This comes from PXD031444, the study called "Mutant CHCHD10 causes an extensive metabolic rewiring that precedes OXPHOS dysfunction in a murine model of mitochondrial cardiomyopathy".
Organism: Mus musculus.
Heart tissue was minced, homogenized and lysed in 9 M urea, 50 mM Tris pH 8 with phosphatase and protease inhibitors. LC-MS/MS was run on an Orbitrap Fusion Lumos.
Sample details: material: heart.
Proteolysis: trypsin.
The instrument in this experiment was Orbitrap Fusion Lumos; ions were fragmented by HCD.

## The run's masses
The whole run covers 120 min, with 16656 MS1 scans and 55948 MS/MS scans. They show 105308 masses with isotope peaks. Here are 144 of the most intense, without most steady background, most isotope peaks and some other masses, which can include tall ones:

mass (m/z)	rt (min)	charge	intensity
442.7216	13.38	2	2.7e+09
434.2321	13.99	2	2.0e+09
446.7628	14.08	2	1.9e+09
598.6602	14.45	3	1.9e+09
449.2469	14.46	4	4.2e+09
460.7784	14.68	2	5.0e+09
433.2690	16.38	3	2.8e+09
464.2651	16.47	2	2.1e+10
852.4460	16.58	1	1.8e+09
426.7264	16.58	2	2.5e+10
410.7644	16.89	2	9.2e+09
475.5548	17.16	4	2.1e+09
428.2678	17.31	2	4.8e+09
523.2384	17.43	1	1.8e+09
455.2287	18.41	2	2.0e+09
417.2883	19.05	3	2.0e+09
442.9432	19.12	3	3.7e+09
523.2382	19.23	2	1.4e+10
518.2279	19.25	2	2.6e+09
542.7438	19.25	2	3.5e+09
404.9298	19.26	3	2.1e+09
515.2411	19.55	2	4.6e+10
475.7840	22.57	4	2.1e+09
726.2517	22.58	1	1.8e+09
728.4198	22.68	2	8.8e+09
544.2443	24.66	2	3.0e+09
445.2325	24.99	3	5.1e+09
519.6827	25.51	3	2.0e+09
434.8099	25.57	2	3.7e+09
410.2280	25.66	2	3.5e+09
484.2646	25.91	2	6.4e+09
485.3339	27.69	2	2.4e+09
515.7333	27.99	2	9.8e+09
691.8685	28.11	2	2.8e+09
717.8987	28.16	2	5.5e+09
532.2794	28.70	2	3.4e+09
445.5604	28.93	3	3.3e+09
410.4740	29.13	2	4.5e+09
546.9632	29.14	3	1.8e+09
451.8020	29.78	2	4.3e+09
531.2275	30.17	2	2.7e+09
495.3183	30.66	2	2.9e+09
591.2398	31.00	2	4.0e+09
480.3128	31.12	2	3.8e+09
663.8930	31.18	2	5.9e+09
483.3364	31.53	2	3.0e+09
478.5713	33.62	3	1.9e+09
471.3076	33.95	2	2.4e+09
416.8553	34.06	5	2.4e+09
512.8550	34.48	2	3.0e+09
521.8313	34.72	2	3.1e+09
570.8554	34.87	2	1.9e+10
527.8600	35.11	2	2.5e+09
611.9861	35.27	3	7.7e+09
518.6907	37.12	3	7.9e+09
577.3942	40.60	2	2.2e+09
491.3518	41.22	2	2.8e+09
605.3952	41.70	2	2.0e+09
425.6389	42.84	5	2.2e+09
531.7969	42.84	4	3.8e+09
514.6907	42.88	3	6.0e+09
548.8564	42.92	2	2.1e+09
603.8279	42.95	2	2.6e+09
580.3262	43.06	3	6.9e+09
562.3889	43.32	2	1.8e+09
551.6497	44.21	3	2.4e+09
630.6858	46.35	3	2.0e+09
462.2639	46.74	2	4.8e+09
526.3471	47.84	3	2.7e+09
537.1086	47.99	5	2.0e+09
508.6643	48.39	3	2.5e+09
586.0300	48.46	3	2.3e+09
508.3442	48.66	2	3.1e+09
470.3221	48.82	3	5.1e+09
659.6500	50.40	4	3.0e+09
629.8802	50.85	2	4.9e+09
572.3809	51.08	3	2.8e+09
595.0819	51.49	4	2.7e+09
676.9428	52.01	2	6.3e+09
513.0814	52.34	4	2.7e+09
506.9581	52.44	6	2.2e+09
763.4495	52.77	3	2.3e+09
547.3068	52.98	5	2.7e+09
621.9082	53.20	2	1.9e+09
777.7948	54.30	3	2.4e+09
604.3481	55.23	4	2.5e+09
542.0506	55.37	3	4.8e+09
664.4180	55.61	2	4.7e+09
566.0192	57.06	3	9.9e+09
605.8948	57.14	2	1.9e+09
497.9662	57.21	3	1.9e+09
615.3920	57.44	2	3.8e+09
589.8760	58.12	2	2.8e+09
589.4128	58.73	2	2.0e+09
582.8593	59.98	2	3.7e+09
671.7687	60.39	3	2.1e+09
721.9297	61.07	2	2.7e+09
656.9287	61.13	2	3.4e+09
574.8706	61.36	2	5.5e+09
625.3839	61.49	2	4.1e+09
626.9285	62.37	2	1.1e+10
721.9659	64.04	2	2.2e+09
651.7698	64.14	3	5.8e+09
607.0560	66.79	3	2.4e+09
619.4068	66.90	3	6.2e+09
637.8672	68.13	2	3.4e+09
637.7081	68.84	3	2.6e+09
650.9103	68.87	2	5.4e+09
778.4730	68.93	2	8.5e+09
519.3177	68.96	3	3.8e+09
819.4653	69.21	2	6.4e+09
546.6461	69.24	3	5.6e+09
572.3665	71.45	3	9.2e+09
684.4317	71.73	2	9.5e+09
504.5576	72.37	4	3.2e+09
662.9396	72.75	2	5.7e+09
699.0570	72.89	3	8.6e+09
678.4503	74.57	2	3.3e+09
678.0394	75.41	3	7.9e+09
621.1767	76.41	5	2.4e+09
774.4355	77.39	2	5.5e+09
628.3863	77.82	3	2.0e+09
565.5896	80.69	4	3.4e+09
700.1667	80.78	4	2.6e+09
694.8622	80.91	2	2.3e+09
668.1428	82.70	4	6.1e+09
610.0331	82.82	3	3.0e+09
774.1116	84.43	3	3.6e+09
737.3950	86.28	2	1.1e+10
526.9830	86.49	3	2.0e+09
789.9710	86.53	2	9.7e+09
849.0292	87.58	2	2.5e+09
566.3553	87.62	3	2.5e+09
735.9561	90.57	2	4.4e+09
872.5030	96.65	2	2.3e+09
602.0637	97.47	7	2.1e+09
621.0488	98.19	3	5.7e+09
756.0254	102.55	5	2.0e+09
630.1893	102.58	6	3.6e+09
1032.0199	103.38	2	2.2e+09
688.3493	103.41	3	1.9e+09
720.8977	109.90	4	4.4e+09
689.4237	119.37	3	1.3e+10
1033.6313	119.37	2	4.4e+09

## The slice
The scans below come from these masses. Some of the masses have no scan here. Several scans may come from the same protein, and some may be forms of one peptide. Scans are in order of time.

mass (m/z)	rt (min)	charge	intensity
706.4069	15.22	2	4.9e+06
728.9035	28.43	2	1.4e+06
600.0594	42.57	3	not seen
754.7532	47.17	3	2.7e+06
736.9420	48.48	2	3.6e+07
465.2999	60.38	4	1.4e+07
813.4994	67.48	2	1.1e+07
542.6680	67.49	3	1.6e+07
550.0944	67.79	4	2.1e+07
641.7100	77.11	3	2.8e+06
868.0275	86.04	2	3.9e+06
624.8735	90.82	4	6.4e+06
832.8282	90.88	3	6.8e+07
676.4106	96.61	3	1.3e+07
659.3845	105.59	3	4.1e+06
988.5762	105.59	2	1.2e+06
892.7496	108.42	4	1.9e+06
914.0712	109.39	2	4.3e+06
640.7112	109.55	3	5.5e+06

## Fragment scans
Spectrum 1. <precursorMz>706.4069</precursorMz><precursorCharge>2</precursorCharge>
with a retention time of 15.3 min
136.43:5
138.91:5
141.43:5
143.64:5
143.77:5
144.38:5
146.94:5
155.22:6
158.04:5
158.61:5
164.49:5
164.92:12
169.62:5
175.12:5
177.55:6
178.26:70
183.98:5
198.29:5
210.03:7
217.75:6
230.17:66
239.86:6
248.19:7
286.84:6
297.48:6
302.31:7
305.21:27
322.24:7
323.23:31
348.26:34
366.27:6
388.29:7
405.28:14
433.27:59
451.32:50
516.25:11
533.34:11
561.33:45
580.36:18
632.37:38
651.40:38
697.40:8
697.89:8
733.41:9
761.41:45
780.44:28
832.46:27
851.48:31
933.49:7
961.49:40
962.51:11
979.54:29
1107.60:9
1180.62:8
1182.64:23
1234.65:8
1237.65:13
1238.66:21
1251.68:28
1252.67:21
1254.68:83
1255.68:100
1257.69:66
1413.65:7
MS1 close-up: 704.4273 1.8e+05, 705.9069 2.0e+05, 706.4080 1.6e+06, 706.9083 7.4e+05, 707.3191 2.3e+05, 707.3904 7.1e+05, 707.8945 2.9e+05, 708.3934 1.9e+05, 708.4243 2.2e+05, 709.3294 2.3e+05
Assigned peaks:
451.32,y1
580.36,y2
651.40,y3
780.44,y4
851.48,y5
979.54,y6
433.27,b1
561.33,b2
632.37,b3
761.41,b4
832.46,b5
961.49,b6
962.51,y6-NH3
405.28,a1
533.34,a2
933.49,a6
697.40,p-H2O^2+
697.89,p-NH3^2+
305.21,cleaved tag
Proposed peptide: [TMTpro]-QQAEAEK[TMTpro] [very strong, 99%]

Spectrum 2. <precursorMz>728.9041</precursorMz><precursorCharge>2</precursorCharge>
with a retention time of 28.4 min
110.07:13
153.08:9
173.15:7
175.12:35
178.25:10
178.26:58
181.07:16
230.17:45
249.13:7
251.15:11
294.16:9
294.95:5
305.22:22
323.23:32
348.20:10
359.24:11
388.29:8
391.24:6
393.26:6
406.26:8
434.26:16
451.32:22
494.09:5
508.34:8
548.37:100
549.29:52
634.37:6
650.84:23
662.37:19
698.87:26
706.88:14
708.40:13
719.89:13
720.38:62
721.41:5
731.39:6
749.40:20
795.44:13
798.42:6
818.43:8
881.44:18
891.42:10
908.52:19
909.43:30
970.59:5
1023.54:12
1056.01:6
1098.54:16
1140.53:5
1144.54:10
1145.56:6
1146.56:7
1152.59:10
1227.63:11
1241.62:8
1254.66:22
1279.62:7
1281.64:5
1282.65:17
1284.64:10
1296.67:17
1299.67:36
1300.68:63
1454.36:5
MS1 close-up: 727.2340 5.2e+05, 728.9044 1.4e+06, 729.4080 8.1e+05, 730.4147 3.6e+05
Assigned peaks:
451.32,y1
548.37,y2
708.40,y3
795.44,y4
908.52,y5
1023.54,y6
434.26,b1
549.29,b2
662.37,b3
749.40,b4
909.43,b5
731.39,b4-H2O
891.42,b5-H2O
406.26,a1
634.37,a3
721.41,a4
881.44,a5
305.22,cleaved tag
Proposed peptide: [TMTpro]-EDLSC[Carbamidomethyl]PK[TMTpro] [very strong, 99%]

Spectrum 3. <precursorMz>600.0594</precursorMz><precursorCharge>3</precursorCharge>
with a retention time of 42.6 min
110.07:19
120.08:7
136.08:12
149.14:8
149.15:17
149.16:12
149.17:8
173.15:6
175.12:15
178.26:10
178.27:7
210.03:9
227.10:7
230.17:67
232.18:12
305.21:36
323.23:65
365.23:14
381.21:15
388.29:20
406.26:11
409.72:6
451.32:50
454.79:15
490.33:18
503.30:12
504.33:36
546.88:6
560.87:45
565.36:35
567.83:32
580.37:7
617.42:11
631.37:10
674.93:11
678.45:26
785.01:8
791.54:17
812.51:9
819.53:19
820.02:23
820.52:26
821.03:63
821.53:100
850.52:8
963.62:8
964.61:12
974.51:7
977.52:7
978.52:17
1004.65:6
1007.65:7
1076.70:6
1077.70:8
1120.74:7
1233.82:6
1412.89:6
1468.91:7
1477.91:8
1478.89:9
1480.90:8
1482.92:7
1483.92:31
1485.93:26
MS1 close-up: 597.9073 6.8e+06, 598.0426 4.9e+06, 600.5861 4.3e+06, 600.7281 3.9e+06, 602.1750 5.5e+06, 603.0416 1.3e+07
Assigned peaks:
451.32,y1
565.36,y2
678.45,y3
791.54,y4
1004.65,y6
454.79,b3^2+
1007.65,b4
504.33,b4^2+
1120.74,b5
560.87,b5^2+
1233.82,b6
617.42,b6^2+
305.21,cleaved tag
Proposed peptide: [TMTpro]-GK[TMTpro]NVLINK[TMTpro] [strong, 90%]

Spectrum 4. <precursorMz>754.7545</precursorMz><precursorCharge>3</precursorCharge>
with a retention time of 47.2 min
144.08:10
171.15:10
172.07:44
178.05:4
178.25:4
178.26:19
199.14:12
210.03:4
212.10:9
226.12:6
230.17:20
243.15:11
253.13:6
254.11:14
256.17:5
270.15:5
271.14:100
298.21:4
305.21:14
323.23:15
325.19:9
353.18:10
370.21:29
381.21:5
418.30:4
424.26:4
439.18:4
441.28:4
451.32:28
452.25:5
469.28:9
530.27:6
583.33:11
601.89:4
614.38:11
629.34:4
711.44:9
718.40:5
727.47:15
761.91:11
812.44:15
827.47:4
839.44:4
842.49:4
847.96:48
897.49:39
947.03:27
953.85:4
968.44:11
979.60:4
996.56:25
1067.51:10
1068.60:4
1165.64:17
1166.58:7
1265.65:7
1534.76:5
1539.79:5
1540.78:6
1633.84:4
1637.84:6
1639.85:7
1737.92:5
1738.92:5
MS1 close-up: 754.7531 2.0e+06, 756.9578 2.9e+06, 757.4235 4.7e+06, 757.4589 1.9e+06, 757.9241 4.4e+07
Assigned peaks:
451.32,y1
614.38,y2
727.47,y3
842.49,y4
1165.64,y7
583.33,y7^2+
718.40,y9^2+
761.91,y10^2+
812.44,y11^2+
847.96,y12^2+
897.49,y13^2+
947.03,y14^2+
996.56,y15^2+
172.07,b2
271.14,b3
370.21,b4
469.28,b5
827.47,b9
839.44,y12-NH3^2+
253.13,b3-H2O
254.11,b3-NH3
353.18,b4-NH3
452.25,b5-NH3
144.08,a2
243.15,a3
441.28,a5
171.15,int. VV-CO
199.14,int. VV
256.17,int. GVV
298.21,int. VVV
439.18,int. PPED
305.21,cleaved tag
Proposed peptide: NGVVVVATSNRPPEDLYK[TMTpro] [very strong, 99%]

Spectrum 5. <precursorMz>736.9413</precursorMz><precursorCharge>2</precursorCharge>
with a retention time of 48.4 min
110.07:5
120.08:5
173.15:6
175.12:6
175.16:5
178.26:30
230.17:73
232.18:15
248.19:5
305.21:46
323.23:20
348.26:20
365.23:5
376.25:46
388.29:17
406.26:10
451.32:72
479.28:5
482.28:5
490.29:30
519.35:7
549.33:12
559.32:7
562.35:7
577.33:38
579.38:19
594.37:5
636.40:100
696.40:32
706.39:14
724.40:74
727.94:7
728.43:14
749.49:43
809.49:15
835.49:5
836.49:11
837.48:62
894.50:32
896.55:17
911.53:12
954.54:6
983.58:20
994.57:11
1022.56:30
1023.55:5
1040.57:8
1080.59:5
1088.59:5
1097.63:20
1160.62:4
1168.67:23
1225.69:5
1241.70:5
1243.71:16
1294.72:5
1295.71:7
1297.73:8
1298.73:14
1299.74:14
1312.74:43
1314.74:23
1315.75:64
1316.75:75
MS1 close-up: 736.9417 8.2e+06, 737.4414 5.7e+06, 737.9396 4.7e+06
Assigned peaks:
451.32,y1
579.38,y2
636.40,y3
749.49,y4
896.55,y5
983.58,y6
1097.63,y7
376.25,b1
490.29,b2
577.33,b3
724.40,b4
837.48,b5
894.50,b6
1022.56,b7
562.35,y2-NH3
1080.59,y7-NH3
559.32,b3-H2O
706.39,b4-H2O
348.26,a1
549.33,a3
696.40,a4
809.49,a5
994.57,a7
727.94,p-H2O^2+
728.43,p-NH3^2+
120.08,imm(F)
305.21,cleaved tag
Proposed peptide: [TMTpro]-ANSFLGQK[TMTpro] [very strong, 99%]

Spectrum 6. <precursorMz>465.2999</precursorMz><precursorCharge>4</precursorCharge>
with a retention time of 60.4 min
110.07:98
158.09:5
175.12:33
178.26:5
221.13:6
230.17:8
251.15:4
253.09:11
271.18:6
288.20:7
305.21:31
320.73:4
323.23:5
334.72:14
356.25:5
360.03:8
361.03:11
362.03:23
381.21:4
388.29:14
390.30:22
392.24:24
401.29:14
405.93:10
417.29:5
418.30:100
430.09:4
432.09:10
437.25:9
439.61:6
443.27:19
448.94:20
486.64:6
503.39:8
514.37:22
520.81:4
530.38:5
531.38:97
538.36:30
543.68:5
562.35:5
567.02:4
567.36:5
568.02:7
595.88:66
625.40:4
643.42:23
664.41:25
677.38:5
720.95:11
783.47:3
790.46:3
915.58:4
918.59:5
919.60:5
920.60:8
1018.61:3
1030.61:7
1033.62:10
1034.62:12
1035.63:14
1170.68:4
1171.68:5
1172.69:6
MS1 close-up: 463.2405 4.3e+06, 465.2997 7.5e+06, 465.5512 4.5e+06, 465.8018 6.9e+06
Assigned peaks:
175.12,y1
288.20,y2
401.29,y3
514.37,y4
643.42,y5
538.36,y6^2+
595.88,y7^2+
664.41,y8^2+
443.27,y8^3+
720.95,y9^2+
418.30,b1
531.38,b2
334.72,b3^2+
783.47,b4
392.24,b4^2+
405.93,b5^3+
448.94,b6^3+
486.64,b7^3+
158.09,y1-NH3
271.18,y2-NH3
625.40,y5-H2O
390.30,a1
503.39,a2
251.15,int. LH
253.09,int. HD
562.35,int. K[TMTpro]E
677.38,int. DK[TMTpro]E
790.46,int. DK[TMTpro]EL
110.07,imm(H)
305.21,cleaved tag
Proposed peptide: [TMTpro]-LLHDK[TMTpro]ELLLR [very strong, 99%]

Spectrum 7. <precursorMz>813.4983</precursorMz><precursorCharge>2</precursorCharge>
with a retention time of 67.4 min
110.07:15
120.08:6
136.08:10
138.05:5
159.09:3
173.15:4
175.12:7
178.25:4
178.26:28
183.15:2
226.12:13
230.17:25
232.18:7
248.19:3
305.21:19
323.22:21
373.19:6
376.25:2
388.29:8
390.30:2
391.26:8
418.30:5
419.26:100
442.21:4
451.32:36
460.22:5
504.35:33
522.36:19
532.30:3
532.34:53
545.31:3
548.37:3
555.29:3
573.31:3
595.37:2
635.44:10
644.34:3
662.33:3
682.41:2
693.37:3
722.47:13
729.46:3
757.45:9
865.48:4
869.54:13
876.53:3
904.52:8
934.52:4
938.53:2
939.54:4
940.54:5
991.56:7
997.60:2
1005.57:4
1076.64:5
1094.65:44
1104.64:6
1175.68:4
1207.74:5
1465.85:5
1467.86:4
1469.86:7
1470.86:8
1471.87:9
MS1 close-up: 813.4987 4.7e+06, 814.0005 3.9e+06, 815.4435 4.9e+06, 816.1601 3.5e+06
Assigned peaks:
451.32,y1
522.36,y2
635.44,y3
722.47,y4
869.54,y5
997.60,y6
1094.65,y7
1207.74,y8
419.26,b1
532.34,b2
757.45,b4
904.52,b5
991.56,b6
1104.64,b7
1175.68,b8
1076.64,y7-H2O
391.26,a1
504.35,a2
729.46,a4
876.53,a5
226.12,int. PQ
373.19,int. PQF
460.22,int. PQFS
573.31,int. PQFSL
644.34,int. PQFSLA
120.08,imm(F)
305.21,cleaved tag
Proposed peptide: [TMTpro]-NIPQFSLAK[TMTpro] [very strong, 99%]

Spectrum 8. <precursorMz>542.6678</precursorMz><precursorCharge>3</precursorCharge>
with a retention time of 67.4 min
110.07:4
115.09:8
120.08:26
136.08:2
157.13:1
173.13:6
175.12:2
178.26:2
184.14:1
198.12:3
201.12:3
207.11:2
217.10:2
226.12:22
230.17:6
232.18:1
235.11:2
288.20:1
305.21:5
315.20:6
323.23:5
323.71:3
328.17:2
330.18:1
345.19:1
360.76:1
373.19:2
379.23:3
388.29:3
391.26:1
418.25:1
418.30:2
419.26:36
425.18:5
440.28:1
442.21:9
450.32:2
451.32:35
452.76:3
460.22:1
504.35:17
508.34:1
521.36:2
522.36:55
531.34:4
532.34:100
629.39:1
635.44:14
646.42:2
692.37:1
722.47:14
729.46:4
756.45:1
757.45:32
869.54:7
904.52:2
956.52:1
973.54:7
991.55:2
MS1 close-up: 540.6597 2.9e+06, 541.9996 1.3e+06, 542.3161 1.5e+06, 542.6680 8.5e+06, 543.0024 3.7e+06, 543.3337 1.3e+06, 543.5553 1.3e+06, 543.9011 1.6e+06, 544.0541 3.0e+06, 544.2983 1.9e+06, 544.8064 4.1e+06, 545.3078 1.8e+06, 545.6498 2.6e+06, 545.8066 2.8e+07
Same neutral mass as scan 7, in a different charge state and at about the same time. Shared peaks include scan 7's b4, b5, b6, y1, y2, y3, y4 and y5.
Assigned peaks:
451.32,y1
522.36,y2
635.44,y3
722.47,y4
869.54,y5
419.26,b1
532.34,b2
629.39,b3
757.45,b4
904.52,b5
991.55,b6
973.54,b6-H2O
391.26,a1
504.35,a2
729.46,a4
173.13,int. SL-CO
198.12,int. PQ-CO
201.12,int. SL
207.11,int. FS-CO
217.10,int. FS-H2O
226.12,int. PQ
235.11,int. FS
373.19,int. PQF
460.22,int. PQFS
120.08,imm(F)
305.21,cleaved tag
Proposed peptide: [TMTpro]-NIPQFSLAK[TMTpro] [very strong, 99%]

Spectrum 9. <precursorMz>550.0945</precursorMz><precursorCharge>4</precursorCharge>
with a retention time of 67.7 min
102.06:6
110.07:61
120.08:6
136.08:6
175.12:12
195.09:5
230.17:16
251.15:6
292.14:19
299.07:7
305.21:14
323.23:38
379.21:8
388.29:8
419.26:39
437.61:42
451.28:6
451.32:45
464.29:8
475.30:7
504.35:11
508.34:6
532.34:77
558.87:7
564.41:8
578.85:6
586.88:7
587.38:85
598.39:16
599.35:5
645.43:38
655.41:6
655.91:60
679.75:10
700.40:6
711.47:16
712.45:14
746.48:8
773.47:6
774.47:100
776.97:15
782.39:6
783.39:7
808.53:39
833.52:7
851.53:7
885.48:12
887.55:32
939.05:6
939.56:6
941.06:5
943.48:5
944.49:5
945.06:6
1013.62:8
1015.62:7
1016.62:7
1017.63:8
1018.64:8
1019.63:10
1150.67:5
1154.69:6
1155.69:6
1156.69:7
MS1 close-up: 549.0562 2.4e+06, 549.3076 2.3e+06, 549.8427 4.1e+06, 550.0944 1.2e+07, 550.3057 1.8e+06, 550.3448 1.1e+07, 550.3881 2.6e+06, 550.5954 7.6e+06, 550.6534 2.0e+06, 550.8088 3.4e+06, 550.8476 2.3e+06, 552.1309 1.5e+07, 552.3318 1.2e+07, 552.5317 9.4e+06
Assigned peaks:
175.12,y1
655.91,y8^2+
437.61,y8^3+
712.45,y9^2+
475.30,y9^3+
776.97,y10^2+
833.52,y11^2+
419.26,b1
532.34,b2
645.43,b3
774.47,b4
887.55,b5
504.35,a2
746.48,a4
102.06,imm(E)
120.08,imm(F)
305.21,cleaved tag
Proposed peptide: [TMTpro]-NLLELK[TMTpro]MVQVVFR [weak, 45%]

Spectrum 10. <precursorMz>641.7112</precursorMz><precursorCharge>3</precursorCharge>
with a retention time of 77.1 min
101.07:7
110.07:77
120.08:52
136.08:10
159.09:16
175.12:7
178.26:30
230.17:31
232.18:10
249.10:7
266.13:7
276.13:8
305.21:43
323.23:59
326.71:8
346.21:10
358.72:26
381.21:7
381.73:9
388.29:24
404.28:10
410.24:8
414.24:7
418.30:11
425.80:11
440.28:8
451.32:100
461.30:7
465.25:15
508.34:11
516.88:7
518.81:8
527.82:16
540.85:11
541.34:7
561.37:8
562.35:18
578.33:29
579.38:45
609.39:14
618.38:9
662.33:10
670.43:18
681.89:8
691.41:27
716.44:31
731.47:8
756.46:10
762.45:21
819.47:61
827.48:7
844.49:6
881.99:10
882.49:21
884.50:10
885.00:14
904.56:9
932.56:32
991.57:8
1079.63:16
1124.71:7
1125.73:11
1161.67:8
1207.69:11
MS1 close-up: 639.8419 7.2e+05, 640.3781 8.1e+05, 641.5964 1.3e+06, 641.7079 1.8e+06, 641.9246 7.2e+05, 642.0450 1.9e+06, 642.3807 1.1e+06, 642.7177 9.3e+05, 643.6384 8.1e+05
Assigned peaks:
451.32,y1
579.38,y2
716.44,y3
358.72,y3^2+
844.49,y4
991.57,y5
1161.67,y7
465.25,b1
578.33,b2
691.41,b3
762.45,b4
819.47,b5
932.56,b6
1079.63,b7
1207.69,b8
561.37,y2-H2O
562.35,y2-NH3
827.48,y4-NH3
414.24,y4-NH3^2+
904.56,a6
266.13,int. QH
276.13,int. FQ
101.07,imm(Q)
110.07,imm(H)
120.08,imm(F)
305.21,cleaved tag
Proposed peptide: [TMTpro]-C[Carbamidomethyl]LLAGLFQHQK[TMTpro] [very strong, 99%]

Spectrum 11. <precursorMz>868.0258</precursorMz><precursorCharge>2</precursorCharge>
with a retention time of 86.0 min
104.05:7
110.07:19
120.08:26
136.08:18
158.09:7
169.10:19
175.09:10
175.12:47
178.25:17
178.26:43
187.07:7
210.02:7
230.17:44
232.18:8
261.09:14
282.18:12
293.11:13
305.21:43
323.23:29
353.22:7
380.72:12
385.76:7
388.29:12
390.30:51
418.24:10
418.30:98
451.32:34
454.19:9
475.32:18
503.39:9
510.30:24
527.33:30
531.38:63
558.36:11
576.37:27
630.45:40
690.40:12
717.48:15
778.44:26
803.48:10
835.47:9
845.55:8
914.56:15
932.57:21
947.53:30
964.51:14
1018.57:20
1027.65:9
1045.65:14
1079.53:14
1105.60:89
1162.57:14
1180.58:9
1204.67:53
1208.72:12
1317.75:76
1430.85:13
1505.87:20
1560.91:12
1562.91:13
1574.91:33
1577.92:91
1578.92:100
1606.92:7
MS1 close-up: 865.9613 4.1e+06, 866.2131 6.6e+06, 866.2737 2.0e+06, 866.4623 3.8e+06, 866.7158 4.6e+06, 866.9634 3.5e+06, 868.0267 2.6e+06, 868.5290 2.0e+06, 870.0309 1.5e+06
Assigned peaks:
175.12,y1
527.33,y5
690.40,y6
803.48,y7
947.53,y9
1018.57,y10
1105.60,y11
1204.67,y12
1317.75,y13
418.30,b1
531.38,b2
630.45,b3
717.48,b4
845.55,b6
932.57,b7
1045.65,b8
1208.72,b9
158.09,y1-NH3
510.30,y5-NH3
914.56,b7-H2O
1027.65,b8-H2O
390.30,a1
503.39,a2
169.10,int. PA
282.18,int. PAI
353.22,int. PAIA
136.08,imm(Y)
305.21,cleaved tag
Proposed peptide: [TMTpro]-LLVSAGSLYPAIAR [very strong, 99%]

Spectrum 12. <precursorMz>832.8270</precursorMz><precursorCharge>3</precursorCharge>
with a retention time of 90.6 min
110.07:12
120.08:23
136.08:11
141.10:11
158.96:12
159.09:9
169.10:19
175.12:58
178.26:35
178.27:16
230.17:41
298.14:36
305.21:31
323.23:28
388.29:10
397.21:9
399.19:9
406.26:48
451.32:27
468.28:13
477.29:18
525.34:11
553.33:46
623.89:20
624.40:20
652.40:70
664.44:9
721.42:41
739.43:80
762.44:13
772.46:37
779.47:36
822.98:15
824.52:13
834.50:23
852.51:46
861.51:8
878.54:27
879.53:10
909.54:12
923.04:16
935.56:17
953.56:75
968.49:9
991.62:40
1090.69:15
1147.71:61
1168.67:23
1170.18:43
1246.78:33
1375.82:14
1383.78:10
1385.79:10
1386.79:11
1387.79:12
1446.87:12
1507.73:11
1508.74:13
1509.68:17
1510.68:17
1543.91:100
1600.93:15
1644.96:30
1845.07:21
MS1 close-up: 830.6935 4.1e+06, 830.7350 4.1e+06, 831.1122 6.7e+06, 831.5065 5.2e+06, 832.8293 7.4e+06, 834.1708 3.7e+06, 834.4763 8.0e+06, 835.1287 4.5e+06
Assigned peaks:
175.12,y1
779.47,y4
878.54,y5
991.62,y6
1090.69,y7
1147.71,y8
1246.78,y9
623.89,y9^2+
1375.82,y10
1446.87,y11
1543.91,y12
772.46,y12^2+
1644.96,y13
822.98,y13^2+
879.53,y14^2+
1845.07,y15
923.04,y15^2+
406.26,b1
553.33,b2
652.40,b3
739.43,b4
852.51,b5
953.56,b6
762.44,y4-NH3
861.51,y5-NH3
721.42,b4-H2O
834.50,b5-H2O
935.56,b6-H2O
1600.93,b13-H2O
525.34,a2
624.40,a3
824.52,a5
141.10,int. PA-CO
169.10,int. PA
298.14,int. PAE
397.21,int. PAEV
399.19,int. TPAE
120.08,imm(F)
305.21,cleaved tag
Proposed peptide: [TMTpro]-TFVSITPAEVGVLVGK[TMTpro]DR [very strong, 99%]

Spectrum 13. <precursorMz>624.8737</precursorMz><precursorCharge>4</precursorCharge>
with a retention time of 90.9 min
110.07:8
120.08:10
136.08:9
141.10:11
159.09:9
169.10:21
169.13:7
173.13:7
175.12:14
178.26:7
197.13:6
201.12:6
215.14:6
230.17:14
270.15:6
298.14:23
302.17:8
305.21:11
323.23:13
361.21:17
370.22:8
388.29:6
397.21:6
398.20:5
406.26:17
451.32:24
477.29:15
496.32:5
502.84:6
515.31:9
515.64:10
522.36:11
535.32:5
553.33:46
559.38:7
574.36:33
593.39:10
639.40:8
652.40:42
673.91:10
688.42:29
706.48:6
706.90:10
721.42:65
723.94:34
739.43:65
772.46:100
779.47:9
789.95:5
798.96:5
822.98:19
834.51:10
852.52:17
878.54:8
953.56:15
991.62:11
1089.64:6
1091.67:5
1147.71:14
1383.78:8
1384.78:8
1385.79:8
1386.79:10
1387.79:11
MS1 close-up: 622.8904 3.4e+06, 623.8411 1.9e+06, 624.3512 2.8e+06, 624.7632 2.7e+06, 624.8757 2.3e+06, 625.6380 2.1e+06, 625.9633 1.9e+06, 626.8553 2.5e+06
The same neutral mass as scan 12, in a different charge state and at about the same time. Recurring here: scan 12's b6, y1, y4, y5, y6, y8, y12^2+ and y13^2+.
Assigned peaks:
175.12,y1
779.47,y4
878.54,y5
991.62,y6
496.32,y6^2+
1147.71,y8
574.36,y8^2+
688.42,y10^2+
723.94,y11^2+
772.46,y12^2+
515.31,y12^3+
822.98,y13^2+
406.26,b1
553.33,b2
652.40,b3
739.43,b4
852.52,b5
953.56,b6
535.32,b2-H2O
721.42,b4-H2O
834.51,b5-H2O
141.10,int. PA-CO
169.10,int. PA
173.13,int. SI-CO
197.13,int. IT-H2O
201.12,int. SI
215.14,int. IT
270.15,int. TPA
298.14,int. PAE
302.17,int. SIT
397.21,int. PAEV
120.08,imm(F)
305.21,cleaved tag
515.64,y12^3+ isotope
Proposed peptide: [TMTpro]-TFVSITPAEVGVLVGK[TMTpro]DR [very strong, 99%]

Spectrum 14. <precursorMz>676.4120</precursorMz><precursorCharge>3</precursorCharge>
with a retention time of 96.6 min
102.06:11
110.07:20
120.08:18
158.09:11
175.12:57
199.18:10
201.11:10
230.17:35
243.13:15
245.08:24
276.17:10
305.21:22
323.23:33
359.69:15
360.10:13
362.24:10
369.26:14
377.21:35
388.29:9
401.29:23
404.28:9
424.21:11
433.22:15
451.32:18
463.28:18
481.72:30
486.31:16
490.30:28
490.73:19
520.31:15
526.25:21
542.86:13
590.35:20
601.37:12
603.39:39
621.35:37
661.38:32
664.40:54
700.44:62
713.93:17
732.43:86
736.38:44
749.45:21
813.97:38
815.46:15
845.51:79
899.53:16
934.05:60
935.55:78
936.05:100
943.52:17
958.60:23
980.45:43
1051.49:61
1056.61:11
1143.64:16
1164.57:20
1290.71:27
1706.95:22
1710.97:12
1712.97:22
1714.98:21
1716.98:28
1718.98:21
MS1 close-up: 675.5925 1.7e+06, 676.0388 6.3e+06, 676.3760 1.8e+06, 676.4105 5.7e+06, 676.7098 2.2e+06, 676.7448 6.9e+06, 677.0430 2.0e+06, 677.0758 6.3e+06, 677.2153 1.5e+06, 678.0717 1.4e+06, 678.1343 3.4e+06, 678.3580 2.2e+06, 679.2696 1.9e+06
Assigned peaks:
175.12,y1
401.29,y3
601.37,y5
700.44,y6
815.46,y7
943.52,y8
1056.61,y9
1143.64,y10
1290.71,y11
369.26,b1^2+
486.31,b3^2+
542.86,b4^2+
664.40,b6^2+
713.93,b7^2+
749.45,b8^2+
813.97,b9^2+
158.09,y1-NH3
102.06,imm(E)
120.08,imm(F)
305.21,cleaved tag
Proposed peptide: [TMTpro]-K[TMTpro]FSLQDVAELLR [very strong, 99%]

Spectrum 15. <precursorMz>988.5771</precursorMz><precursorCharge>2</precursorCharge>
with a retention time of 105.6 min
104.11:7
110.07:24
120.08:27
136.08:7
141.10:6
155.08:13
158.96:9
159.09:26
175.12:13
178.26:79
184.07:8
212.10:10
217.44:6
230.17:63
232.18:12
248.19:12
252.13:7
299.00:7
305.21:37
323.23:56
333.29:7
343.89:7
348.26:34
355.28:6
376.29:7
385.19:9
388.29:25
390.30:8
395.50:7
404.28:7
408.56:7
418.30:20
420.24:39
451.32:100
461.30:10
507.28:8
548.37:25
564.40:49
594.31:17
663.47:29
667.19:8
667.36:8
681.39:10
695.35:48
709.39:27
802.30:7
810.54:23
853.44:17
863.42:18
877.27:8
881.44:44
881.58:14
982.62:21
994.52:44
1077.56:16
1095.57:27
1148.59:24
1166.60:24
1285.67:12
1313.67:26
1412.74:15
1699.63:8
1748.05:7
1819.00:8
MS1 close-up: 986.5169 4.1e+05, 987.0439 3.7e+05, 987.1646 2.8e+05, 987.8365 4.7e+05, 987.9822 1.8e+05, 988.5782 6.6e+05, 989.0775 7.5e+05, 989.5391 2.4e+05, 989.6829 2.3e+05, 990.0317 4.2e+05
Assigned peaks:
451.32,y1
564.40,y2
663.47,y3
810.54,y4
881.58,y5
982.62,y6
420.24,b1
507.28,b2
594.31,b3
695.35,b4
881.44,b5
994.52,b6
1095.57,b7
1166.60,b8
1313.67,b9
1412.74,b10
863.42,b5-H2O
1077.56,b7-H2O
1148.59,b8-H2O
667.36,a4
853.44,a5
1285.67,a9
120.08,imm(F)
159.09,imm(W)
305.21,cleaved tag
Proposed peptide: [TMTpro]-DSSTWLTAFVLK[TMTpro] [very strong, 99%]

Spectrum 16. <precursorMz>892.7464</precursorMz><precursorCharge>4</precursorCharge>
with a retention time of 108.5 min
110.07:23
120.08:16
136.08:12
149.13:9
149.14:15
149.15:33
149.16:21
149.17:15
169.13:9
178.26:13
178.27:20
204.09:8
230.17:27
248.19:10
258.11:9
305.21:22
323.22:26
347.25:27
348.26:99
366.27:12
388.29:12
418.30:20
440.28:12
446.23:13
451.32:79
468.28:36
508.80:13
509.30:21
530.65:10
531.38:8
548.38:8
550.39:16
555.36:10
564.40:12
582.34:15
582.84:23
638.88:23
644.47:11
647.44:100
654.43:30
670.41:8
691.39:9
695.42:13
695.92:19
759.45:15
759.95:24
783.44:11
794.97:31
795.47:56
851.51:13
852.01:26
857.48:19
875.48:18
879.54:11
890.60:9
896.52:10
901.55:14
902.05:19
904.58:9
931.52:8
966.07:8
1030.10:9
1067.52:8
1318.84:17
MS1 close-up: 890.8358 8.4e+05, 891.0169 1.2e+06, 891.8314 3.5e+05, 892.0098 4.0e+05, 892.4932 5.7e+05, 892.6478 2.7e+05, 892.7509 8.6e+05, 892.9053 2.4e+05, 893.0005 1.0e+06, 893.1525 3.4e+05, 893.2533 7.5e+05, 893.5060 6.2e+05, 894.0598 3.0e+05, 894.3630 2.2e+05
Assigned peaks:
451.32,y1
550.39,y2
647.44,y3
555.36,b2
654.43,b3
879.54,b6
508.80,b7^2+
582.34,b8^2+
638.88,b9^2+
695.42,b10^2+
759.45,b11^2+
794.97,b12^2+
851.51,b13^2+
110.07,imm(H)
120.08,imm(F)
305.21,cleaved tag
509.30,b7^2+ isotope
582.84,b8^2+ isotope
695.92,b10^2+ isotope
759.95,b11^2+ isotope
795.47,b12^2+ isotope
852.01,b13^2+ isotope
Proposed peptide: [TMTpro]-HLVPGAHFLLQALVQEMSGSEASNVPVK[TMTpro] isolated at M+1 [weak, 40%]; [TMTpro]-HLVPGAHFLLQALVQ[Deamidated]EMSGSEASNVPVK[TMTpro] [very weak, 30%]; [TMTpro]-HLVPGAHFLLQ[Deamidated]ALVQEMSGSEASNVPVK[TMTpro] [very weak, 10%]; [TMTpro]-HLVPGAHFLLQALVQEMSGSEASN[Deamidated]VPVK[TMTpro] [very weak, 10%]

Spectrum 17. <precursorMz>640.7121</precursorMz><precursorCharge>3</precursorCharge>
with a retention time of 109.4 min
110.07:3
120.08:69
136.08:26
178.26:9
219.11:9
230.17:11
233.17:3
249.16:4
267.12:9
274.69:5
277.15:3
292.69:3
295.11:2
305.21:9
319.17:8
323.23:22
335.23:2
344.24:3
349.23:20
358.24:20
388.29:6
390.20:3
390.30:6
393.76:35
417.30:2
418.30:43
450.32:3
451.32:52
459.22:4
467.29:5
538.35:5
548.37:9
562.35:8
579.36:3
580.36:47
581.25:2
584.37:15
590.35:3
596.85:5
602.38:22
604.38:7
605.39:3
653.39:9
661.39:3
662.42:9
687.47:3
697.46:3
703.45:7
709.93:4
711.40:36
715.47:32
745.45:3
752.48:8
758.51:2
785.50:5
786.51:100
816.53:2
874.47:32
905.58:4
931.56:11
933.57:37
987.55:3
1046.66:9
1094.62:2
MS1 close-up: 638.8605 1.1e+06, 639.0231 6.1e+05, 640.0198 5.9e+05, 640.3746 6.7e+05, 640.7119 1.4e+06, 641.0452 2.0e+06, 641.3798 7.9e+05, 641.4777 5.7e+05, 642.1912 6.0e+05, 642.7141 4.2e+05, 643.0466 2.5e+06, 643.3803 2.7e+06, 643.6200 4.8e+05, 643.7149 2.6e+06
Assigned peaks:
451.32,y1
580.36,y2
711.40,y3
874.47,y4
987.55,y5
418.30,b1
602.38,b3
715.47,b4
786.51,b5
933.57,b6
1046.66,b7
562.35,y2-H2O
584.37,b3-H2O
697.46,b4-H2O
390.30,a1
687.47,a4
758.51,a5
905.58,a6
219.11,int. AF
249.16,int. LY-CO
267.12,int. YM-CO
277.15,int. LY
295.11,int. YM
120.08,imm(F)
136.08,imm(Y)
305.21,cleaved tag
Proposed peptide: [TMTpro]-LPSLAFLYMEK[TMTpro] [very strong, 99%]

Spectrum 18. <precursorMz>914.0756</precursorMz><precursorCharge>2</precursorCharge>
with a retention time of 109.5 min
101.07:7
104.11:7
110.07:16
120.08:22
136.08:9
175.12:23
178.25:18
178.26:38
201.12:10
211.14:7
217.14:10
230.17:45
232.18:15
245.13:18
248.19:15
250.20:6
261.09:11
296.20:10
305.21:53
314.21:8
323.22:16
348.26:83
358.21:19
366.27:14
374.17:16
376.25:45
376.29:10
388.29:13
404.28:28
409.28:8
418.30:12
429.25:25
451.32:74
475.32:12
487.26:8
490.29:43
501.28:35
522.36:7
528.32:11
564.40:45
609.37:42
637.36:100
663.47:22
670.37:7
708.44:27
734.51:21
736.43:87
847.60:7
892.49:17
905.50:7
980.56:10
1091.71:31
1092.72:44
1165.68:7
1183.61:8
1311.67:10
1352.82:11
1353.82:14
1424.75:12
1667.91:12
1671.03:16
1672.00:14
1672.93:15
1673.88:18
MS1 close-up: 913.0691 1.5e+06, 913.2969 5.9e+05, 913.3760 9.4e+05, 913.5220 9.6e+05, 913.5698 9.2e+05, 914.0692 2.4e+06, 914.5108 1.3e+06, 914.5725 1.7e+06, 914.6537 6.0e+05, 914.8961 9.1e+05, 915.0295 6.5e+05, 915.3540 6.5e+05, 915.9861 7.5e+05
Assigned peaks:
451.32,y1
564.40,y2
663.47,y3
734.51,y4
847.60,y5
1091.71,y7
376.25,b1
490.29,b2
637.36,b3
736.43,b4
980.56,b6
348.26,a1
609.37,a3
708.44,a4
217.14,int. PF-CO
245.13,int. PF
358.21,int. PFI
429.25,int. PFIA
528.32,int. PFIAV
120.08,imm(F)
305.21,cleaved tag
Proposed peptide: [TMTpro]-ANFVPFIAVLK[TMTpro] [very strong, 99%]

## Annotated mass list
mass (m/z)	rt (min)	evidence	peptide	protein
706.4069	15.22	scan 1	[TMTpro]-QQAEAEK[TMTpro]	Clpx
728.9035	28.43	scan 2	[TMTpro]-EDLSC[Carbamidomethyl]PK[TMTpro]	C4b (or a close relative)
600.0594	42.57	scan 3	[TMTpro]-GK[TMTpro]NVLINK[TMTpro]	Calr
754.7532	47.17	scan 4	NGVVVVATSNRPPEDLYK[TMTpro]	Afg1l
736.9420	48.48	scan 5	[TMTpro]-ANSFLGQK[TMTpro]	C4b (or a close relative)
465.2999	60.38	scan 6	[TMTpro]-LLHDK[TMTpro]ELLLR	Sirt3
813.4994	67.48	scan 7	[TMTpro]-NIPQFSLAK[TMTpro]	Afg1l
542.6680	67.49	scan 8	[TMTpro]-NIPQFSLAK[TMTpro]	Afg1l
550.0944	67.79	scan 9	[TMTpro]-NLLELK[TMTpro]MVQVVFR (only a guess)	Acp6, if the peptide is right
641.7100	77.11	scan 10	[TMTpro]-C[Carbamidomethyl]LLAGLFQHQK[TMTpro]	Acp6
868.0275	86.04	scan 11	[TMTpro]-LLVSAGSLYPAIAR	C4b
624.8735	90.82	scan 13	[TMTpro]-TFVSITPAEVGVLVGK[TMTpro]DR	Pfn1
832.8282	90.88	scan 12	[TMTpro]-TFVSITPAEVGVLVGK[TMTpro]DR	Pfn1
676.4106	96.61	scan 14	[TMTpro]-K[TMTpro]FSLQDVAELLR	Sirt3
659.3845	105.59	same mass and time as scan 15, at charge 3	[TMTpro]-DSSTWLTAFVLK[TMTpro]	C4b (or a close relative)
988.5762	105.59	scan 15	[TMTpro]-DSSTWLTAFVLK[TMTpro]	C4b (or a close relative)
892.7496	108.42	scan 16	[TMTpro]-HLVPGAHFLLQALVQEMSGSEASNVPVK[TMTpro] isolated at M+1 (modification uncertain)	C4b
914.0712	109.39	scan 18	[TMTpro]-ANFVPFIAVLK[TMTpro]	Afg1l
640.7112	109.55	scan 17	[TMTpro]-LPSLAFLYMEK[TMTpro]	Prelp

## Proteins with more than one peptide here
- Scans 2, 5, 11, 15 and 16: 5 peptides of Complement C4-B (C4b, P01029). These scans cover residues 375-402, 443-456, 663-669, 1069-1080 and 1171-1178 of its 1738 residues. 3 of the peptides could also come from a close relative.
- Scans 4, 7, 8 and 18: 3 peptides of AFG1-like ATPase (Afg1l, Q3V384). These scans cover residues 236-253, 259-269 and 375-383 of its 480 residues.
- Scans 6 and 14: 2 peptides of NAD-dependent protein deacetylase sirtuin-3 (Sirt3, Q8R104). These scans cover residues 57-68 and 150-159 of its 334 residues.